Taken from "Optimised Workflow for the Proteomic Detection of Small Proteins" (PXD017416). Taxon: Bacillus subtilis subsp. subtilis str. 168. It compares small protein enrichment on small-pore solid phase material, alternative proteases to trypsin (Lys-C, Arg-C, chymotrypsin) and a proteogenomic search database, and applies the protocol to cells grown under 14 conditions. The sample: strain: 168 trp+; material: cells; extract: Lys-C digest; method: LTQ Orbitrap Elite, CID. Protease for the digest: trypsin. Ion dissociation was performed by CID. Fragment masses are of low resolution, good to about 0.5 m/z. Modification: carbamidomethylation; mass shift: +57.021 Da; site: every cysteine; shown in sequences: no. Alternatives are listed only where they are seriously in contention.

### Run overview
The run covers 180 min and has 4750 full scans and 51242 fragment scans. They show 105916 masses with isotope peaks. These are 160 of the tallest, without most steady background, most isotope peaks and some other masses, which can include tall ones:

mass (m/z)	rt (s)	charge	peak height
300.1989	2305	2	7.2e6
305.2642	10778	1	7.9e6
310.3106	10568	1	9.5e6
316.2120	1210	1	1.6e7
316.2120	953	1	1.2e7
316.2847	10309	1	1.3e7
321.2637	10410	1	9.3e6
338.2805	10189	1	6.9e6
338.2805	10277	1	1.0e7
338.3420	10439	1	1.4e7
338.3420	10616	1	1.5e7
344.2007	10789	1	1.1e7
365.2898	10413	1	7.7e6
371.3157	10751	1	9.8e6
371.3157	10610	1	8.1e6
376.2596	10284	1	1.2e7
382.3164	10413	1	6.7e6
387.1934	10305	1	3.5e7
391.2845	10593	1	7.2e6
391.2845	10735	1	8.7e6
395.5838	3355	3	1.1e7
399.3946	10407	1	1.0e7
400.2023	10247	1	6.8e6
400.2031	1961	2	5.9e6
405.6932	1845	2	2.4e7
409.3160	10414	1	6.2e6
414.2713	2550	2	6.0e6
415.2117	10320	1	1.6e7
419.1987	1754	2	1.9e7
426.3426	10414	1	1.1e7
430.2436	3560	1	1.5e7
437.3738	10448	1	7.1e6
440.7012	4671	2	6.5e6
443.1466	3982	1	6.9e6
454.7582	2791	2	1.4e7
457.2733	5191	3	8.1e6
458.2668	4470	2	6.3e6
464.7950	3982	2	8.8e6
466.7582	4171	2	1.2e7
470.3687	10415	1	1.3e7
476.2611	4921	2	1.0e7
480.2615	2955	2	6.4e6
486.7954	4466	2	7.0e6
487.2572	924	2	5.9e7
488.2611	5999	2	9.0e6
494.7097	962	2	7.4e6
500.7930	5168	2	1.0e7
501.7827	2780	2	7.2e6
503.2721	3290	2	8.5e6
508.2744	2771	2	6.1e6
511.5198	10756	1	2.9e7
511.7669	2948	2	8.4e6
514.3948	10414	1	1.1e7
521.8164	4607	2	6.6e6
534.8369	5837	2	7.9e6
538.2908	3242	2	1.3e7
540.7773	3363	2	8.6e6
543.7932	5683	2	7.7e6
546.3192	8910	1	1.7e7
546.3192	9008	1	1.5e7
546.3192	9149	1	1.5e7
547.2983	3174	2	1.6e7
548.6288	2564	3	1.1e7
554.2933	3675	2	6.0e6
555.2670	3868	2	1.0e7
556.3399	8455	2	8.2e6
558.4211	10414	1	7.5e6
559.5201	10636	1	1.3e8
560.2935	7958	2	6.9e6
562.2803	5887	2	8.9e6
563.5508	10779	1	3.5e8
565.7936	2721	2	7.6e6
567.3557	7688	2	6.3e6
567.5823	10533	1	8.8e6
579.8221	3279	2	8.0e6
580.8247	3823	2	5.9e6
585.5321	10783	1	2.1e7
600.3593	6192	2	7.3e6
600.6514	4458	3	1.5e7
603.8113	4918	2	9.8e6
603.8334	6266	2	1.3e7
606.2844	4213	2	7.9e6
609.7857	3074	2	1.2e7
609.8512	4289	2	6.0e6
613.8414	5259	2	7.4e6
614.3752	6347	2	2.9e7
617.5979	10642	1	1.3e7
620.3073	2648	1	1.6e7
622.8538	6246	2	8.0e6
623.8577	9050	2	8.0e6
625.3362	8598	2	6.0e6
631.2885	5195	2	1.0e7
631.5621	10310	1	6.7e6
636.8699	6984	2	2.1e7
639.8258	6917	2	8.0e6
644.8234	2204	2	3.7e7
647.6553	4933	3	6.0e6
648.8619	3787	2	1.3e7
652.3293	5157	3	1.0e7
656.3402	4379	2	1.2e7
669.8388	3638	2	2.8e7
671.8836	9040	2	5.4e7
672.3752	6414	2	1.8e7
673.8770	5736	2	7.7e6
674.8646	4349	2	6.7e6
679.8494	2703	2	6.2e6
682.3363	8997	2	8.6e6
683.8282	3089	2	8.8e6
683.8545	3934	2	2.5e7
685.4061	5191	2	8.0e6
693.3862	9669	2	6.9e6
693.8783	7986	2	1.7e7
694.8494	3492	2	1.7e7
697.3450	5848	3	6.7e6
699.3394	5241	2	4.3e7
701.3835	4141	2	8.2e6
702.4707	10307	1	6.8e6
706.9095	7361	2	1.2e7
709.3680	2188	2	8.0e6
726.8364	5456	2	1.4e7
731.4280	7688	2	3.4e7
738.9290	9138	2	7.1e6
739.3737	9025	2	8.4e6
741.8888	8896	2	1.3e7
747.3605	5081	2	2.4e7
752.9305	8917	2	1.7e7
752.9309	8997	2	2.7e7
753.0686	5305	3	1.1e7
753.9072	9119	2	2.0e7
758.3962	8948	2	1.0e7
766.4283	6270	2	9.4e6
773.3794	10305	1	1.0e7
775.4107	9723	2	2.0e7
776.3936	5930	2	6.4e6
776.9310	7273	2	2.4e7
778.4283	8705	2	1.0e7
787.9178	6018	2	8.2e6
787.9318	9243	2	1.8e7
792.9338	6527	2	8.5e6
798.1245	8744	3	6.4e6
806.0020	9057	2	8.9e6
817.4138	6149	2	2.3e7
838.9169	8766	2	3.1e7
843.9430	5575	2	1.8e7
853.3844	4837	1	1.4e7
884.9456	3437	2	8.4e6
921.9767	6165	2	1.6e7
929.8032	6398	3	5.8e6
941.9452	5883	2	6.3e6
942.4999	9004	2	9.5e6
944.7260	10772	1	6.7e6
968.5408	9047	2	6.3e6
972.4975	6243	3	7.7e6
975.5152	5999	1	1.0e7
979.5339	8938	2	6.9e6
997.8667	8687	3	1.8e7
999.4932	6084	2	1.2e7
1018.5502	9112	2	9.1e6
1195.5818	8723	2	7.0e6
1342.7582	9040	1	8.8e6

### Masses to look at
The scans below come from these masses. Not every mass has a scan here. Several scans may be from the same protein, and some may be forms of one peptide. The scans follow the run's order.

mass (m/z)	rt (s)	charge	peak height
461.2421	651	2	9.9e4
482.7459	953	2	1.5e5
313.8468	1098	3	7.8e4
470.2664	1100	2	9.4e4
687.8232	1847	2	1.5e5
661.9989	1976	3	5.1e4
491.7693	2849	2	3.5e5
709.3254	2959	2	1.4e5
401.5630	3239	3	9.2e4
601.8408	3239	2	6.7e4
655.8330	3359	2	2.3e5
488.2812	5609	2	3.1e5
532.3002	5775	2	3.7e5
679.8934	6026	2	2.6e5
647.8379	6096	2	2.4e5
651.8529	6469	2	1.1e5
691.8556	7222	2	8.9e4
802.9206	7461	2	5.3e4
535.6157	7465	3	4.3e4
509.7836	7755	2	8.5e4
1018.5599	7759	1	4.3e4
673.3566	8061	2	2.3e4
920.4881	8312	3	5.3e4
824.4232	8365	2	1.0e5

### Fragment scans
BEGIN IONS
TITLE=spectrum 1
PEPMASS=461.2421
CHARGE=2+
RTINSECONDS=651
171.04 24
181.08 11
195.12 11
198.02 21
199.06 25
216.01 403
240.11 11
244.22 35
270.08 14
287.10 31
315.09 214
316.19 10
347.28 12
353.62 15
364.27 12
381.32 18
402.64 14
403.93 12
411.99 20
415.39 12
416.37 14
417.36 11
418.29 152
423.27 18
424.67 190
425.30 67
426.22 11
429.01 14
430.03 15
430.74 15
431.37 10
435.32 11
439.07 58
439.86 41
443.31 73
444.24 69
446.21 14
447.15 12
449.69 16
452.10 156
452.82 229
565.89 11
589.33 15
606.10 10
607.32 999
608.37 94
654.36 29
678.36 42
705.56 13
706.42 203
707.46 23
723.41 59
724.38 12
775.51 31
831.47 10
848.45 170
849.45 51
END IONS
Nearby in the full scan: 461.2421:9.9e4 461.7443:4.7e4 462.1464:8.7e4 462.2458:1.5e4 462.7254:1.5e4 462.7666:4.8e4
Peak identities:
* 244.22 = y2 +PK
* 607.32 = y5 +PEH
* 706.42 = y6 +V
* 216.01 = b2 +TN
* 315.09 = b3 +V
* 678.36 = b6 +PEH
* 775.51 = b7 +P
* 198.02 = b2-H2O
* 199.06 = b2-NH3
* 287.10 = a3
* 452.10 = parent-H2O++
* 608.37 = y5 isotope
* 707.46 = y6 isotope
What it could be:
1) TNVPEHPK [0.99]
From: Putative ABC transporter substrate-binding lipoprotein YhfQ (yhfQ, C0SP94)

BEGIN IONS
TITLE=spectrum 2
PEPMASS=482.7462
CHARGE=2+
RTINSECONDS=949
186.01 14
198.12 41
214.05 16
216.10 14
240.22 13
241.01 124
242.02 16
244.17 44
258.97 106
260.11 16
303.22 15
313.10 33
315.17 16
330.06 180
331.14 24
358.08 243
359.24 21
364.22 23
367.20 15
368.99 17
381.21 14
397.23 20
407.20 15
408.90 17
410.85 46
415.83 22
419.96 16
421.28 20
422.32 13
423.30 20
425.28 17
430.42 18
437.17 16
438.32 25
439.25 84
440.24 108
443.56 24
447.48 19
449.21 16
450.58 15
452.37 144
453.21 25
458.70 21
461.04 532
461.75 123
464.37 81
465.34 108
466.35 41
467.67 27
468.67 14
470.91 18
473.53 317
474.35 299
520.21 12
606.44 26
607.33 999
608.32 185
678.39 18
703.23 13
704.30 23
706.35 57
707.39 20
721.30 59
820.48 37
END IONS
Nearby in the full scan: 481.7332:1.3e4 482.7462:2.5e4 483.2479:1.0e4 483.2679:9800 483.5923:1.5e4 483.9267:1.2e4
Compared with scan 1, the neutral mass is about 43.01 Da heavier. Shared peaks include scan 1's y2, y5 and y6. Moved by the same mass: scan 1's b2 to 258.97, b3 to 358.08, b6 to 721.30.
Peak identities:
* 244.17 = y2 +PK
* 607.33 = y5 +PEH
* 706.35 = y6 +V
* 820.48 = y7 +N
* 410.85 = y7++
* 258.97 = b2 +(carb)-TN
* 358.08 = b3 +V
* 721.30 = b6 +PEH
* 364.22 = y3-NH3
* 241.01 = b2-H2O
* 438.32 = b4-NH3
* 704.30 = b6-NH3
* 330.06 = a3
* 473.53 = parent-H2O++
* 359.24 = b3 isotope
* 608.32 = y5 isotope
* 707.39 = y6 isotope
What it could be:
1) (carb)-TNVPEHPK [0.85]
2) something else [0.15]
From: Putative ABC transporter substrate-binding lipoprotein YhfQ (yhfQ, C0SP94)

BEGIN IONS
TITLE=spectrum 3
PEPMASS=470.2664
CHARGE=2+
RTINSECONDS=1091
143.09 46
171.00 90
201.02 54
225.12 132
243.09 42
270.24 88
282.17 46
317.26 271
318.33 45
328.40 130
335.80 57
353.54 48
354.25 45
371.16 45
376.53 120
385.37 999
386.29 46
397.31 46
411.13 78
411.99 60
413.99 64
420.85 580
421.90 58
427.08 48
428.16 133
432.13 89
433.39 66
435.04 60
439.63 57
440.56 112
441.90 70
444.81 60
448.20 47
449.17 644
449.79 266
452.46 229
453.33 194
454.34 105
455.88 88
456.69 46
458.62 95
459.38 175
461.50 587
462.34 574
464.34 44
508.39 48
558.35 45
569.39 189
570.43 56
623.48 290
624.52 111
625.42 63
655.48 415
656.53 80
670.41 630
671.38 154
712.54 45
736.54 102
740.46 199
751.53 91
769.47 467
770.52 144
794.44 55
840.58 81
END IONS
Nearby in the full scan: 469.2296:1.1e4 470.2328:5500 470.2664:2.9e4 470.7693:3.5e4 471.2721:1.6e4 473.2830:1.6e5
Peak identities:
* 317.26 = y3 +LGK
* 569.39 = y5 +HD
* 670.41 = y6 +T
* 335.80 = y6++
* 769.47 = y7 +V
* 385.37 = y7++
* 840.58 = y8 +A
* 420.85 = y8++
* 270.24 = b3 +VAV
* 371.16 = b4 +T
* 508.39 = b5 +H
* 623.48 = b6 +D
* 736.54 = b7 +L
* 143.09 = a2
* 461.50 = parent-H2O++
* 570.43 = y5 isotope
* 624.52 = b6 isotope
* 671.38 = y6 isotope
* 770.52 = y7 isotope
What it could be:
1) VAVTHDLGK [0.99]
From: Putative ABC transporter substrate-binding lipoprotein YhfQ (yhfQ, C0SP94)

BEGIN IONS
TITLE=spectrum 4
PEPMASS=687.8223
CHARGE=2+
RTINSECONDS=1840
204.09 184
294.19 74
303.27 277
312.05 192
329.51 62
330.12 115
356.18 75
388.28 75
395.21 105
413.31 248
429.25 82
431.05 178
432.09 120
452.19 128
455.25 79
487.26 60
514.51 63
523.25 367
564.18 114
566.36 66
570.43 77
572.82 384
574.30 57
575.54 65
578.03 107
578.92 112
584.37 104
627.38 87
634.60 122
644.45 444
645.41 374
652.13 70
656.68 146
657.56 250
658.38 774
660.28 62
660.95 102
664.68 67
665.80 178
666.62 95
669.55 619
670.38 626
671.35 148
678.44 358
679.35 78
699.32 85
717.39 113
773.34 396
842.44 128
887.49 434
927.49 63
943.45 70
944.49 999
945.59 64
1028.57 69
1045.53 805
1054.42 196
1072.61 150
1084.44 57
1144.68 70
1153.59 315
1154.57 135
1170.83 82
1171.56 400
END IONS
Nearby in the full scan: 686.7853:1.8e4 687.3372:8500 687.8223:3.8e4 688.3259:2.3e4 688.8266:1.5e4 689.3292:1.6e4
Peak identities:
* 204.09 = y2 +GK
* 303.27 = y3 +V
* 658.38 = y6 +PEE
* 773.34 = y7 +D
* 887.49 = y8 +N
* 944.49 = y9 +G
* 1045.53 = y10 +T
* 523.25 = y10++
* 1144.68 = y11 +V
* 572.82 = y11++
* 330.12 = b3 +ETV
* 717.39 = b7
* 943.45 = b9 +PE
* 1072.61 = b10 +E
* 1171.56 = b11 +V
* 927.49 = y9-NH3
* 1028.57 = y10-NH3
* 312.05 = b3-H2O
* 413.31 = b4-H2O
* 584.37 = b6-H2O
* 699.32 = b7-H2O
* 1054.42 = b10-H2O
* 1153.59 = b11-H2O
* 574.30 = a6
* 678.44 = parent-H2O++
* 945.59 = y9 isotope
What it could be:
1) ETVTGNDPEEVGK [0.99]
From: Porphobilinogen deaminase (hemC, P16616)

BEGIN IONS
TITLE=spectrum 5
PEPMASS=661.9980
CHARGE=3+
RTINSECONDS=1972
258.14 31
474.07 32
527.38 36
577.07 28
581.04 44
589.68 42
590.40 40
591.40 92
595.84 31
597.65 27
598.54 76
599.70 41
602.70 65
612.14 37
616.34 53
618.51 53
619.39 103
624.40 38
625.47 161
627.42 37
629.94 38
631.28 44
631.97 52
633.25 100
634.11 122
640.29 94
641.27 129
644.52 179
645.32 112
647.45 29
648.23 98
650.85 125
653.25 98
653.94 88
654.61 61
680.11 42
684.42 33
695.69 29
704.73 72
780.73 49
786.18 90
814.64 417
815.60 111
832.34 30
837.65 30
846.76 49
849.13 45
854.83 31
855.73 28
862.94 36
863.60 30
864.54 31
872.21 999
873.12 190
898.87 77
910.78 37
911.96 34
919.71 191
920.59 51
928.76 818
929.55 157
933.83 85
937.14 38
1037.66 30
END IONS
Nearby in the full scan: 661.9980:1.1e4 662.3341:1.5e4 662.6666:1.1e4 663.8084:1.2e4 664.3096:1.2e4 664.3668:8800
Peak identities:
* 591.40 = y5
* 653.94 = y12++
* 786.18 = y14++ +YT
* 814.64 = y15++ +G
* 872.21 = y16++ +D
* 928.76 = y17++ +I
* 619.39 = y17+++
* 864.54 = b8
* 633.25 = b12++
* 258.14 = y2-H2O
* 919.71 = b17++ or y17-H2O++
What it could be:
1) KIDGYTSVGTRSQPSMEK [0.99]
From: Putative ABC transporter substrate-binding lipoprotein YhfQ (yhfQ, C0SP94)

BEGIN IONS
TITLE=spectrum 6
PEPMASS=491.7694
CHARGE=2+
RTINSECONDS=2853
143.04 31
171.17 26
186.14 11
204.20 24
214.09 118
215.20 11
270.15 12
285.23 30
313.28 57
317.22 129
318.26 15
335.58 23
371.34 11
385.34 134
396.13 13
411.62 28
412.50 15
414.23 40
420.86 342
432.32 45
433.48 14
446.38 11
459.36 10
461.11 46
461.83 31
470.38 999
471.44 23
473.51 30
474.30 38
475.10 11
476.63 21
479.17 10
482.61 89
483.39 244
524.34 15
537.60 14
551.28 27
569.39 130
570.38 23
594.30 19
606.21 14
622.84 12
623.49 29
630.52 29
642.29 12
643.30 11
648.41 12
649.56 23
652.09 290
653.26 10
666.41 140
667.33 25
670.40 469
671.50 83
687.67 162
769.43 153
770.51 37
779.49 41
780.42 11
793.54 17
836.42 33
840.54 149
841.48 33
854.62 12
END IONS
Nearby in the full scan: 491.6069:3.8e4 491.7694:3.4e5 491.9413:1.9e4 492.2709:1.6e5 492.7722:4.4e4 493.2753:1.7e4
Against scan 3, this peptide measures about 43.01 Da heavier. The peaks in common include that scan's y3, y5, y6, y7, y7++, y8 and y8++. Moved by the same mass: scan 3's b3 to 313.28, b6 to 666.41, b7 to 779.49.
Peak identities:
* 204.20 = y2 +GK
* 317.22 = y3 +L
* 432.32 = y4 +D
* 569.39 = y5 +H
* 670.40 = y6 +T
* 769.43 = y7 +V
* 385.34 = y7++
* 840.54 = y8 +A
* 420.86 = y8++
* 143.04 = b1 +(carb)-V
* 214.09 = b2 +A
* 313.28 = b3 +V
* 666.41 = b6 +THD
* 779.49 = b7 +L
* 836.42 = b8 +G
* 482.61 = parent-H2O++
* 433.48 = y4 isotope
* 570.38 = y5 isotope
* 667.33 = b6 isotope
* 671.50 = y6 isotope
* 770.51 = y7 isotope
* 780.42 = b7 isotope
* 841.48 = y8 isotope
What it could be:
1) (carb)-VAVTHDLGK [0.85]
2) something else [0.15]
From: Putative ABC transporter substrate-binding lipoprotein YhfQ (yhfQ, C0SP94)

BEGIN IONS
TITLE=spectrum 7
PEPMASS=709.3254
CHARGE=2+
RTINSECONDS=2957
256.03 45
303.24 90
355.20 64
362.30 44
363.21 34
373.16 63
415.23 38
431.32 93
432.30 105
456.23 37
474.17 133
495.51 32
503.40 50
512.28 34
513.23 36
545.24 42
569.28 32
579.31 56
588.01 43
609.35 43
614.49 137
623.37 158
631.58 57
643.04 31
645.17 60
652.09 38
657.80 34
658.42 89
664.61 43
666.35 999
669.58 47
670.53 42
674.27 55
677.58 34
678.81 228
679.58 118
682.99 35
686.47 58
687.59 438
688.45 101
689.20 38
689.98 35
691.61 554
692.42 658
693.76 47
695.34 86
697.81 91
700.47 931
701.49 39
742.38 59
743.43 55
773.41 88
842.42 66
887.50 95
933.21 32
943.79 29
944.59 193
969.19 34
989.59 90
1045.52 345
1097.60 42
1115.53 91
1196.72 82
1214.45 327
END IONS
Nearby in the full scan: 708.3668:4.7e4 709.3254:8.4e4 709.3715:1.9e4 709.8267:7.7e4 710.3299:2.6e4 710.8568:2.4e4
Relative to scan 4, this peptide measures about 43.01 Da heavier. The peaks in common include scan 4's y3, y6, y7, y8, y9 and y10. Moved by the same mass: that scan's b3 to 373.16, b10 to 1115.53, b11 to 1214.45.
Peak identities:
* 303.24 = y3 +VGK
* 432.30 = y4 +E
* 658.42 = y6 +PE
* 773.41 = y7 +D
* 887.50 = y8 +N
* 944.59 = y9 +G
* 1045.52 = y10 +T
* 623.37 = y12++ +TV
* 373.16 = b3 +(carb)-ETV
* 474.17 = b4 +T
* 1115.53 = b10
* 1214.45 = b11 +V
* 415.23 = y4-NH3
* 614.49 = y12-H2O++
* 355.20 = b3-H2O
* 456.23 = b4-H2O
* 513.23 = b5-H2O
* 742.38 = b7-H2O
* 1097.60 = b10-H2O
* 503.40 = a5
* 700.47 = parent-H2O++
What it could be:
1) (carb)-ETVTGNDPEEVGK [0.85]
2) something else [0.15]
From: Porphobilinogen deaminase (hemC, P16616)

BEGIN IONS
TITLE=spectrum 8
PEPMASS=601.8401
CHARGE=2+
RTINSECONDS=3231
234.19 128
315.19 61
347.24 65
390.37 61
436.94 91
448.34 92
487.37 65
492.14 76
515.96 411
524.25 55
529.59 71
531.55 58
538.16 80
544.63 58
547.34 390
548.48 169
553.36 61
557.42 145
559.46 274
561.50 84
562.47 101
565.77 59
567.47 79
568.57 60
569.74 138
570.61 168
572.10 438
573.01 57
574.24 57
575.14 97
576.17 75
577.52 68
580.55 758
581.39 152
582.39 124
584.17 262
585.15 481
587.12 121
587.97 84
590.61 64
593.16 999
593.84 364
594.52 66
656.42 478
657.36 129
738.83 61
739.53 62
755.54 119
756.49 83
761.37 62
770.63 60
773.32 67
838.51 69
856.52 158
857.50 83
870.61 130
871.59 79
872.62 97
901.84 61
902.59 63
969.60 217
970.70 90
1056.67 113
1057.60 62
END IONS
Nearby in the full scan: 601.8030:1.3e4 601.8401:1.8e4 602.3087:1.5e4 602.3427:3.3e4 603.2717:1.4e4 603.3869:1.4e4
Peak identities:
* 234.19 = y2 +SK
* 347.24 = y3 +L
* 448.34 = y4 +T
* 547.34 = y5 +V
* 515.96 = y9++
* 656.42 = b6
* 755.54 = b7 +V
* 856.52 = b8 +T
* 969.60 = b9 +L
* 1056.67 = b10 +S
* 524.25 = b5-NH3
* 838.51 = b8-H2O
* 593.16 = parent-H2O++
* 548.48 = y5 isotope
* 657.36 = b6 isotope
* 857.50 = b8 isotope
* 970.70 = b9 isotope
* 1057.60 = b10 isotope
What it could be:
1) GDRIVDVTLSK [0.99]
From: Porphobilinogen deaminase (hemC, P16616)

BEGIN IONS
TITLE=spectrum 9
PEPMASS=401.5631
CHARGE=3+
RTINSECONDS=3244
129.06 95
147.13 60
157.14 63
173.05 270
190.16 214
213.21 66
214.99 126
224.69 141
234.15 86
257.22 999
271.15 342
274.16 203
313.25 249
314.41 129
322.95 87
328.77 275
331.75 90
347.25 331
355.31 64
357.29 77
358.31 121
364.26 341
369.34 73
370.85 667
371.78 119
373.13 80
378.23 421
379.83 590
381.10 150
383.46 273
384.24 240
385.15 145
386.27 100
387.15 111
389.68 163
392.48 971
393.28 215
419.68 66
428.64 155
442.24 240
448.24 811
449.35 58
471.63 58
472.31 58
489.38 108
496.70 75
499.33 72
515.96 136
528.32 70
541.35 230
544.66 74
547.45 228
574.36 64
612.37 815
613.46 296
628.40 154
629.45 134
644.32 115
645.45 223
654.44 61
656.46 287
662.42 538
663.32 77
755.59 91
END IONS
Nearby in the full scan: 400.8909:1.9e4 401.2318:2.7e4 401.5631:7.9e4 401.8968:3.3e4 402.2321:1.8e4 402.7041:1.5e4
The same neutral mass as scan 8, at another charge and at about the same time. Recurring here: that scan's b6, y2, y3, y4, y5 and y9++.
Peak identities:
* 147.13 = y1 +K
* 234.15 = y2 +S
* 347.25 = y3 +L
* 448.24 = y4 +T
* 224.69 = y4++
* 547.45 = y5 +V
* 274.16 = y5++
* 662.42 = y6 +D
* 331.75 = y6++
* 515.96 = y9++ +RIV
* 173.05 = b2 +GD
* 442.24 = b4 +RI
* 541.35 = b5 +V
* 271.15 = b5++
* 656.46 = b6 +D
* 328.77 = b6++
* 378.23 = b7++ +V
* 369.34 = b7-H2O++
* 449.35 = y4 isotope
* 663.32 = y6 isotope
What it could be:
1) GDRIVDVTLSK [0.99]
From: Porphobilinogen deaminase (hemC, P16616)

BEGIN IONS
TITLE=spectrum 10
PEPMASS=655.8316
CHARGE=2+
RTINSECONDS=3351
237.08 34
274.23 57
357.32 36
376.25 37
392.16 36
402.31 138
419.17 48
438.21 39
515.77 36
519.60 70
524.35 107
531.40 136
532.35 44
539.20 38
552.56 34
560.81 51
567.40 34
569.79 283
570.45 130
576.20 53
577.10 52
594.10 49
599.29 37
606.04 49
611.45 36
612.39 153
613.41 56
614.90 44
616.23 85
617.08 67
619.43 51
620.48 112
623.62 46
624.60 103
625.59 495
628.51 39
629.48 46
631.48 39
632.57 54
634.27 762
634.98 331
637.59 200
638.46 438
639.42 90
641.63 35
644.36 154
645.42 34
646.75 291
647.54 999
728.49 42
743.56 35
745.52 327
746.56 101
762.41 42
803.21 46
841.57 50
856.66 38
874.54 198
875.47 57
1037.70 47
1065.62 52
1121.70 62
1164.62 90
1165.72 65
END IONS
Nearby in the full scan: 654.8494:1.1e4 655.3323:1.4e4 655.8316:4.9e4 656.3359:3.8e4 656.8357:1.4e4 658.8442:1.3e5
Peak identities:
* 402.31 = y3 +RVK
* 531.40 = y4 +E
* 644.36 = y5 +I
* 745.52 = y6 +T
* 874.54 = y7 +E
* 1037.70 = y8 +Y
* 569.79 = y9++ +T
* 274.23 = b2 +(carb)-ET
* 1065.62 = b8
* 1164.62 = b9 +V
* 728.49 = y6-NH3
* 1121.70 = y9-NH3
* 419.17 = b3-H2O
* 762.41 = b6-H2O
* 646.75 = parent-H2O++
* 532.35 = y4 isotope
* 645.42 = y5 isotope
* 746.56 = y6 isotope
* 875.47 = y7 isotope
* 1165.72 = b9 isotope
What it could be:
1) (carb)-ETYETIERVK [0.80]
2) something else [0.20]
From: Adenosine 5'-phosphosulfate reductase 1 (cysH, P94498), if the peptide is right

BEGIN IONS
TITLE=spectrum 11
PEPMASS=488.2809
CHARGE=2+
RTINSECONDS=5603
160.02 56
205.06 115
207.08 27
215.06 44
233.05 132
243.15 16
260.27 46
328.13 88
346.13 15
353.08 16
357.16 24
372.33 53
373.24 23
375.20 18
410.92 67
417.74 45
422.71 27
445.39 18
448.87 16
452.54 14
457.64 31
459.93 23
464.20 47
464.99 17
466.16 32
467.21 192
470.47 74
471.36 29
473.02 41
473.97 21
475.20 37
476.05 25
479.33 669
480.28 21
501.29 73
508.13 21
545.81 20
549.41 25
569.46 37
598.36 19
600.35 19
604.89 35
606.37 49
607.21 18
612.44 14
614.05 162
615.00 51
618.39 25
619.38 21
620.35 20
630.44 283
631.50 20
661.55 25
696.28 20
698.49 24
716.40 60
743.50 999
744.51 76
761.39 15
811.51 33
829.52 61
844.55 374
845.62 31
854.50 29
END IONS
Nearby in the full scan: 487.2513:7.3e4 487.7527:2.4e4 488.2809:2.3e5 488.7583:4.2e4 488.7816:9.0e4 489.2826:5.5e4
Peak identities:
* 260.27 = y2 +LK
* 501.29 = y4 +QL
* 630.44 = y5 +E
* 743.50 = y6 +L
* 844.55 = y7 +T
* 233.05 = b2 +MT
* 475.20 = b4 +LE
* 716.40 = b6 +QL
* 829.52 = b7 +L
* 215.06 = b2-H2O
* 328.13 = b3-H2O
* 811.51 = b7-H2O
* 205.06 = a2
* 479.33 = parent-H2O++
* 631.50 = y5 isotope
* 744.51 = y6 isotope
* 845.62 = y7 isotope
What it could be:
1) MTLEQLLK [0.99]
From: Putative ABC transporter substrate-binding lipoprotein YhfQ (yhfQ, C0SP94)

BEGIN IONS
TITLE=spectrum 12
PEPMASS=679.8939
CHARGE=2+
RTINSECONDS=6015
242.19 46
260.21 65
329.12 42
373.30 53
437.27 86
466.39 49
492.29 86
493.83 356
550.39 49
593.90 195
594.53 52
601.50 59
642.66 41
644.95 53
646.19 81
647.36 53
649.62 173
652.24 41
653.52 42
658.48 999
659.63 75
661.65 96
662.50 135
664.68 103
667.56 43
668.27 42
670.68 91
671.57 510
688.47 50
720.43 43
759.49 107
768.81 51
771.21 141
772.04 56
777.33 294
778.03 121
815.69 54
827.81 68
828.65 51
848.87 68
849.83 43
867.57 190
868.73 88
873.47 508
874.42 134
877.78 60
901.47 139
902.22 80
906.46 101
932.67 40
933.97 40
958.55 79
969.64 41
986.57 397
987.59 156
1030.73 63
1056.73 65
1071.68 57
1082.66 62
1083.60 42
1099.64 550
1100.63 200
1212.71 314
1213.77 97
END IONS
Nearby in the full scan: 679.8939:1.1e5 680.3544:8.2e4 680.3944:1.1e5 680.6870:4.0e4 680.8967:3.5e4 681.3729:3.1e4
Peak identities:
* 260.21 = y2 +LK
* 373.30 = y3 +I
* 867.57 = y8
* 1030.73 = y9 +Y
* 593.90 = y10++ +R
* 329.12 = b2 +(carb)-ER
* 492.29 = b3 +Y
* 646.19 = b5 +PG
* 759.49 = b6 +L
* 873.47 = b7 +N
* 437.27 = b7++
* 986.57 = b8 +I
* 493.83 = b8++
* 1099.64 = b9 +I
* 1212.71 = b10 +L
* 242.19 = y2-H2O
* 969.64 = b8-NH3
* 1082.66 = b9-NH3
* 958.55 = a8
* 1071.68 = a9
* 670.68 = parent-H2O++
* 868.73 = y8 isotope
* 874.42 = b7 isotope
* 987.59 = b8 isotope
* 1083.60 = b9-NH3 isotope
* 1100.63 = b9 isotope
* 1213.77 = b10 isotope
What it could be:
1) (carb)-ERYPGLNIILK [0.75]
2) something else [0.25]
From: Adenosine 5'-phosphosulfate reductase 1 (cysH, P94498), if the peptide is right

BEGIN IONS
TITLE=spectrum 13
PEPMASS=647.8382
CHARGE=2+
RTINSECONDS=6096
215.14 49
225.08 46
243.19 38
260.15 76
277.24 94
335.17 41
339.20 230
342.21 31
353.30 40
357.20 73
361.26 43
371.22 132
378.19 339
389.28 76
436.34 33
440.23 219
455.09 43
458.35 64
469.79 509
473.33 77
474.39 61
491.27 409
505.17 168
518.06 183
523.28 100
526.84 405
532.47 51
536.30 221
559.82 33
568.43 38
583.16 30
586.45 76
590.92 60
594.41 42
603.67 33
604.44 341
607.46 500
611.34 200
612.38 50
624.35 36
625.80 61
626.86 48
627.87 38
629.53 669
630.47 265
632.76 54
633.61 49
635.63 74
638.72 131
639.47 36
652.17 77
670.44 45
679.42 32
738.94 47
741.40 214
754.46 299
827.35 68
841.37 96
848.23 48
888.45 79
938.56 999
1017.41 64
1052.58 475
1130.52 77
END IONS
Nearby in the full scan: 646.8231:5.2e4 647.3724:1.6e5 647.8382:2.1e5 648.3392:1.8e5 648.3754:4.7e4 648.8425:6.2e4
Peak identities:
* 260.15 = y2 +IK
* 389.28 = y3 +E
* 536.30 = y4 +F
* 607.46 = y5 +A
* 754.46 = y6 +F
* 378.19 = y6++
* 841.37 = y7 +S
* 938.56 = y8 +P
* 469.79 = y8++
* 1052.58 = y9 +N
* 526.84 = y9++
* 357.20 = b3 +EIN
* 371.22 = y3-H2O
* 518.06 = y9-H2O++
* 225.08 = b2-H2O
* 339.20 = b3-H2O
* 436.34 = b4-H2O
* 523.28 = b5-H2O
* 670.44 = b6-H2O
* 741.40 = b7-H2O
* 888.45 = b8-H2O
* 1017.41 = b9-H2O
* 1130.52 = b10-H2O
* 215.14 = a2
* 638.72 = parent-H2O++
What it could be:
1) EINPSFAFEIK [0.99]
From: Porphobilinogen deaminase (hemC, P16616)

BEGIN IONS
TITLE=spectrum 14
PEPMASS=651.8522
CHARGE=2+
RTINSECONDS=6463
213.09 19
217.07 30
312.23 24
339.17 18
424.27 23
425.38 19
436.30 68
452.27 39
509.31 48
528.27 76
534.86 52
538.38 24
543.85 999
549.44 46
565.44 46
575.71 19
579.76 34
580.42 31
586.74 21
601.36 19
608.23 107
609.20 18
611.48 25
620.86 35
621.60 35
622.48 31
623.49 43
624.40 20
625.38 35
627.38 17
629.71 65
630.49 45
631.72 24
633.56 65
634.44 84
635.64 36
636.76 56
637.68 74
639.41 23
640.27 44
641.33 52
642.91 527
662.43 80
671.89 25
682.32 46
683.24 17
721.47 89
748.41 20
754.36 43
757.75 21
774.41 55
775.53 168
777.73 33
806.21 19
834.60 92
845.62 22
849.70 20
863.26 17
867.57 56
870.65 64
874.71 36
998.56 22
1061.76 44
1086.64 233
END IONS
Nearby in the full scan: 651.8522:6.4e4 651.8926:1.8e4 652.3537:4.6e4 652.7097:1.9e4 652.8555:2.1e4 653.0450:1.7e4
Peak identities:
* 436.30 = y4
* 549.44 = y5 +L
* 662.43 = y6 +I
* 775.53 = y7 +I
* 874.71 = y8 +V
* 1086.64 = y10 +PD
* 543.85 = y10++
* 217.07 = b2 +TD
* 528.27 = b5 +PDV
* 641.33 = b6 +I
* 754.36 = b7 +I
* 867.57 = b8 +L
* 998.56 = b9 +M
* 642.91 = parent-H2O++
What it could be:
1) TDPDVIILMTGK [0.99]
From: Putative ABC transporter substrate-binding lipoprotein YhfQ (yhfQ, C0SP94)

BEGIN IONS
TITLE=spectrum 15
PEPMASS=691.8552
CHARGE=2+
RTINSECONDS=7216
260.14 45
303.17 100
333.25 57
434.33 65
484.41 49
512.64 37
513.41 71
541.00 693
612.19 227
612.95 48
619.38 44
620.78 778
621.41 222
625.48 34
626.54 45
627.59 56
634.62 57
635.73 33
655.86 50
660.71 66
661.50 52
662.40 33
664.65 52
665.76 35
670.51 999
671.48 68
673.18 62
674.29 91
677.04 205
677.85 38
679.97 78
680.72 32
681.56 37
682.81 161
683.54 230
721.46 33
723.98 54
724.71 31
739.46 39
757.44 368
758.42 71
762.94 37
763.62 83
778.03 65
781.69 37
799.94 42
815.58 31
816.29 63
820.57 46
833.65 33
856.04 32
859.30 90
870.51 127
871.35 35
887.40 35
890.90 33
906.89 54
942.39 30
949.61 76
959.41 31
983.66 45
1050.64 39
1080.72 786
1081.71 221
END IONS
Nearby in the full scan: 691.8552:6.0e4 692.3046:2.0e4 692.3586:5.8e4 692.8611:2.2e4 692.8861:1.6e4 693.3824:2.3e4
Peak identities:
* 333.25 = y2 +WK
* 434.33 = y3 +T
* 757.44 = y5 +HW
* 870.51 = y6 +I
* 983.66 = y7 +L
* 1080.72 = y8 +P
* 541.00 = y8++
* 620.78 = y9++ +C
* 303.17 = b2 +(carb)-VC
* 513.41 = b4 +PL
* 626.54 = b5 +I
* 763.62 = b6 +H
* 949.61 = b7 +W
* 1050.64 = b8 +T
* 739.46 = y5-H2O
* 612.19 = y9-H2O++
* 682.81 = parent-H2O++
* 758.42 = y5 isotope
* 871.35 = y6 isotope
* 1081.71 = y8 isotope
What it could be:
1) (carb)-VCPLIHWTWK [0.85]
2) something else [0.15]
From: Adenosine 5'-phosphosulfate reductase 1 (cysH, P94498)

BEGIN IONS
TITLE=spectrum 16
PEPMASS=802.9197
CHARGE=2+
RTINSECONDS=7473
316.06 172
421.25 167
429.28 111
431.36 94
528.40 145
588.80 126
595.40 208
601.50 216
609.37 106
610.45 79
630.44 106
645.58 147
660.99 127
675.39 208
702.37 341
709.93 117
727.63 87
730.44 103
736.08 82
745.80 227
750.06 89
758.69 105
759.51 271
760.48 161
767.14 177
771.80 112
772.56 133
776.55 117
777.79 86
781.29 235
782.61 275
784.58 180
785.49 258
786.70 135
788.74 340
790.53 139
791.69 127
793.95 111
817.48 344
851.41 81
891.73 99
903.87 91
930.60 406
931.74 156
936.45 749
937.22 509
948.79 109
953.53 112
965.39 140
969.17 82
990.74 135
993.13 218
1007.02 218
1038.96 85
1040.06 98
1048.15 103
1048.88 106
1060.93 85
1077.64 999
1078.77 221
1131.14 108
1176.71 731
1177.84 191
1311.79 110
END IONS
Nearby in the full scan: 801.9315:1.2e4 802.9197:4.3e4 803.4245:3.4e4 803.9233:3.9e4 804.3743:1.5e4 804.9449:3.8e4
Peak identities:
* 431.36 = y3 +HFK
* 601.50 = y5 +GL
* 702.37 = y6 +T
* 817.48 = y7 +D
* 930.60 = y8 +L
* 1077.64 = y9 +F
* 1176.71 = y10 +V
* 645.58 = y11++ +I
* 709.93 = y12++ +E
* 316.06 = b3 +DAE
* 429.28 = b4 +I
* 528.40 = b5 +V
* 675.39 = b6 +F
* 1311.79 = b12
* 793.95 = parent-H2O++
* 931.74 = y8 isotope
* 1078.77 = y9 isotope
* 1177.84 = y10 isotope
What it could be:
1) DAEIVFLDTGLHFK [0.99]
From: Adenosine 5'-phosphosulfate reductase 1 (cysH, P94498)

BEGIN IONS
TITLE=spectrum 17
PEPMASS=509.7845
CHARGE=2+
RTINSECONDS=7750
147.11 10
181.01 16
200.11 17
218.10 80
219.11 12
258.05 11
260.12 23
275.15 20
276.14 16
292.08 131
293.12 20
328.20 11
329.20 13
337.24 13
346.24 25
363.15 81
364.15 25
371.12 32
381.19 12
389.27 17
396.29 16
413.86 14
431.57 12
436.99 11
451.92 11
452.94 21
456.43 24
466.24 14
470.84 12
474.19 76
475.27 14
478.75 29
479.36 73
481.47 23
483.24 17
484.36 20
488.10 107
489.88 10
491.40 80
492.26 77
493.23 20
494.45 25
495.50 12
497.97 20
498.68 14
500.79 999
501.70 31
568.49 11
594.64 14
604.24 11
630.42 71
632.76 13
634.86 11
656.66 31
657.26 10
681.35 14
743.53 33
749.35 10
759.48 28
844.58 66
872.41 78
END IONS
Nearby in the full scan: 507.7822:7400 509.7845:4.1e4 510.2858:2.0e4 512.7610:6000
Compared with scan 11, this peptide measures about 43.01 Da heavier. Recurring here: that scan's y2, y5 and y6. Moved by the same mass: scan 11's b6 to 759.48, b7 to 872.41.
Peak identities:
* 260.12 = y2 +LK
* 630.42 = y5 +EQL
* 743.53 = y6 +L
* 759.48 = b6
* 872.41 = b7 +L
* 363.15 = y6-H2O++
* 371.12 = b3-H2O
* 500.79 = parent-H2O++
What it could be:
1) (carb)-MTLEQLLK [0.85]
2) something else [0.15]
From: Putative ABC transporter substrate-binding lipoprotein YhfQ (yhfQ, C0SP94)

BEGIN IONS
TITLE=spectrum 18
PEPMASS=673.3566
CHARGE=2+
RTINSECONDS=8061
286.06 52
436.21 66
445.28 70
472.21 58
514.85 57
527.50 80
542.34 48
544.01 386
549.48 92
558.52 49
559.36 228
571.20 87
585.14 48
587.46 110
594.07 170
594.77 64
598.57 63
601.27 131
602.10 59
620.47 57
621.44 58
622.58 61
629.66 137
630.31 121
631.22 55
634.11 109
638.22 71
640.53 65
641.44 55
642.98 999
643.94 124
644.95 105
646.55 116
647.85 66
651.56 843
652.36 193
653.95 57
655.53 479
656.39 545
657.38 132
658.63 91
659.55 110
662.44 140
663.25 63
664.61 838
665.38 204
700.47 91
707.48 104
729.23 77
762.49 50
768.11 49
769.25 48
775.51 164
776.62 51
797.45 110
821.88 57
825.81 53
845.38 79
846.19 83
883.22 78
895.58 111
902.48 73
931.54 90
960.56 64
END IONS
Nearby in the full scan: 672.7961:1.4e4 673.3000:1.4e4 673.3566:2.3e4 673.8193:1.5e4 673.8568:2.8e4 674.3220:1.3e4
Against scan 14, this peptide measures about 43.01 Da heavier. The peaks in common include scan 14's y4, y5, y6, y7 and y10++. Moved by the same mass: scan 14's b5 to 571.20, b7 to 797.45.
Peak identities:
* 436.21 = y4
* 549.48 = y5 +L
* 662.44 = y6 +I
* 775.51 = y7 +I
* 544.01 = y10++ +PDV
* 601.27 = y11++ +D
* 472.21 = b4
* 571.20 = b5 +V
* 797.45 = b7 +II
* 664.61 = parent-H2O++
* 663.25 = y6 isotope
* 776.62 = y7 isotope
What it could be:
1) (carb)-TDPDVIILMTGK [0.85]
2) something else [0.15]
From: Putative ABC transporter substrate-binding lipoprotein YhfQ (yhfQ, C0SP94)

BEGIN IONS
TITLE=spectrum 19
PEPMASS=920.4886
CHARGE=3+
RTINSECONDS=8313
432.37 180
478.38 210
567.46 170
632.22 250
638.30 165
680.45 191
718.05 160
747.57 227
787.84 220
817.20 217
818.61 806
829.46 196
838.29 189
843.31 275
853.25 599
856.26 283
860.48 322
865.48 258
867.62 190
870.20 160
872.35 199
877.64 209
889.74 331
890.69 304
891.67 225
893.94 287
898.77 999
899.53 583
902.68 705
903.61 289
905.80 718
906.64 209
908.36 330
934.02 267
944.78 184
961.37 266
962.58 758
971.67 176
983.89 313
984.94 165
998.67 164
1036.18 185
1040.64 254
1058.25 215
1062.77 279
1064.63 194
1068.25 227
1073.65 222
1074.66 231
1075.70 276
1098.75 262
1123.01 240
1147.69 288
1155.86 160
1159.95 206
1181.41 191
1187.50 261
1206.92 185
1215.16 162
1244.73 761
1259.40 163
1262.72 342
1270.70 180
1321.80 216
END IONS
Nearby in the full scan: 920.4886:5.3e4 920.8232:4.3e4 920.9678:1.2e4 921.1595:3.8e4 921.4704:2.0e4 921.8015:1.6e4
Peak identities:
* 432.37 = y4
* 818.61 = y8
* 1147.69 = y11 +DTI
* 870.20 = y16++
* 983.89 = y18++ +NL
* 1040.64 = y19++ +N
* 567.46 = b6
* 680.45 = b7 +L
* 908.36 = b9 +NN
* 1321.80 = b13
* 971.67 = b18++
* 1064.63 = b20++ +DA
* 1215.16 = b23++ +SLT
* 478.38 = b5-H2O
* 962.58 = b18-H2O++
* 1155.86 = b22-H2O++
* 1262.72 = b24-H2O++
What it could be:
1) IAPTIALNNLNADYQDTIDASLTIAK [0.90]
From: Putative ABC transporter substrate-binding lipoprotein YhfQ (yhfQ, C0SP94)

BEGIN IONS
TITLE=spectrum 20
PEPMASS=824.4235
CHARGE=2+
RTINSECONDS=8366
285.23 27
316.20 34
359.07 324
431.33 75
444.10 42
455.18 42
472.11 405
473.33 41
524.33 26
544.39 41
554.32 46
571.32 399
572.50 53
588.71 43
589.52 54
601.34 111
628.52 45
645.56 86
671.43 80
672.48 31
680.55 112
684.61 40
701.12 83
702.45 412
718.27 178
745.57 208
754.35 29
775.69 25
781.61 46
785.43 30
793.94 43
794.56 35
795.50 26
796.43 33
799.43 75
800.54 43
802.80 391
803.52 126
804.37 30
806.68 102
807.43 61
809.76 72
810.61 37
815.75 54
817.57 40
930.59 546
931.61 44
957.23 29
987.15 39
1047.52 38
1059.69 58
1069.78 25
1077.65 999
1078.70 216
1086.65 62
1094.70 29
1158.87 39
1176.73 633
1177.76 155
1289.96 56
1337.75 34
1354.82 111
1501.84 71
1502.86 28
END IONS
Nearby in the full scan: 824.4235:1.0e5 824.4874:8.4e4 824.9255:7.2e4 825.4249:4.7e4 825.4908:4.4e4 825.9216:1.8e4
Relative to scan 16, this peptide measures about 43.01 Da heavier. Shared peaks include that scan's y3, y5, y6, y7, y8, y9, y10 and y11++. Moved by the same mass: that scan's b3 to 359.07, b4 to 472.11, b5 to 571.32, b6 to 718.27, b12 to 1354.82.
Peak identities:
* 431.33 = y3 +HFK
* 544.39 = y4 +L
* 601.34 = y5 +G
* 702.45 = y6 +T
* 817.57 = y7 +D
* 930.59 = y8 +L
* 1077.65 = y9 +F
* 1176.73 = y10 +V
* 645.56 = y11++ +I
* 745.57 = y13++ +AE
* 359.07 = b3 +(carb)-DAE
* 472.11 = b4 +I
* 571.32 = b5 +V
* 718.27 = b6 +F
* 1047.52 = b9 +LDT
* 1354.82 = b12 +GLH
* 1501.84 = b13 +F
* 799.43 = y7-H2O
* 1059.69 = y9-H2O
* 701.12 = y12-H2O++
* 554.32 = b5-NH3
* 1086.65 = b10-H2O
* 1337.75 = b12-NH3
* 803.52 = a7
* 572.50 = b5 isotope
* 931.61 = y8 isotope
* 1078.70 = y9 isotope
* 1177.76 = y10 isotope
* 1502.86 = b13 isotope
What it could be:
1) (carb)-DAEIVFLDTGLHFK [0.90]
From: Adenosine 5'-phosphosulfate reductase 1 (cysH, P94498)

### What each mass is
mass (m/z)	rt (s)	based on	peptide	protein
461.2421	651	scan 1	TNVPEHPK	yhfQ
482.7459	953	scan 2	(carb)-TNVPEHPK	yhfQ
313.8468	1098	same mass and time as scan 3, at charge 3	VAVTHDLGK	yhfQ
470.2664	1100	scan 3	VAVTHDLGK	yhfQ
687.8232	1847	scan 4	ETVTGNDPEEVGK	hemC
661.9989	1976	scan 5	KIDGYTSVGTRSQPSMEK	yhfQ
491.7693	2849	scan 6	(carb)-VAVTHDLGK	yhfQ
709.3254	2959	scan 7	(carb)-ETVTGNDPEEVGK	hemC
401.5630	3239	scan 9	GDRIVDVTLSK	hemC
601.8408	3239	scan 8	GDRIVDVTLSK	hemC
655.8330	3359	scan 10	(carb)-ETYETIERVK (uncertain)	cysH, if the peptide is right
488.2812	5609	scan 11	MTLEQLLK	yhfQ
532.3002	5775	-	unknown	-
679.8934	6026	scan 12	(carb)-ERYPGLNIILK (uncertain)	cysH, if the peptide is right
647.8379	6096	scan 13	EINPSFAFEIK	hemC
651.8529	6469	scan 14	TDPDVIILMTGK	yhfQ
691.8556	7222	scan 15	(carb)-VCPLIHWTWK	cysH
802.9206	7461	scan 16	DAEIVFLDTGLHFK	cysH
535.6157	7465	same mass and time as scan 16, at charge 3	DAEIVFLDTGLHFK	cysH
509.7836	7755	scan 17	(carb)-MTLEQLLK	yhfQ
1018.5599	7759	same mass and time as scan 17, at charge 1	(carb)-MTLEQLLK	yhfQ
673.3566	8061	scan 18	(carb)-TDPDVIILMTGK	yhfQ
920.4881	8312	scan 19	IAPTIALNNLNADYQDTIDASLTIAK	yhfQ
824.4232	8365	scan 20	(carb)-DAEIVFLDTGLHFK	cysH

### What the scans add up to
- Scans 1, 2, 3, 5, 6, 11, 14, 17, 18 and 19: 6 peptides of Putative ABC transporter substrate-binding lipoprotein YhfQ (yhfQ, C0SP94). These scans cover residues 34-50, 90-107, 133-158 and 242-261 of its 323 residues.
- Scans 4, 7, 8, 9 and 13: 3 peptides of Porphobilinogen deaminase (hemC, P16616). These scans cover residues 28-38, 44-54 and 275-287 of its 314 residues.
- Scans 15, 16 and 20: 2 peptides of Adenosine 5'-phosphosulfate reductase 1 (cysH, P94498). These scans cover residues 61-74 and 168-177 of its 233 residues. Scans 10 and 12 may belong here too.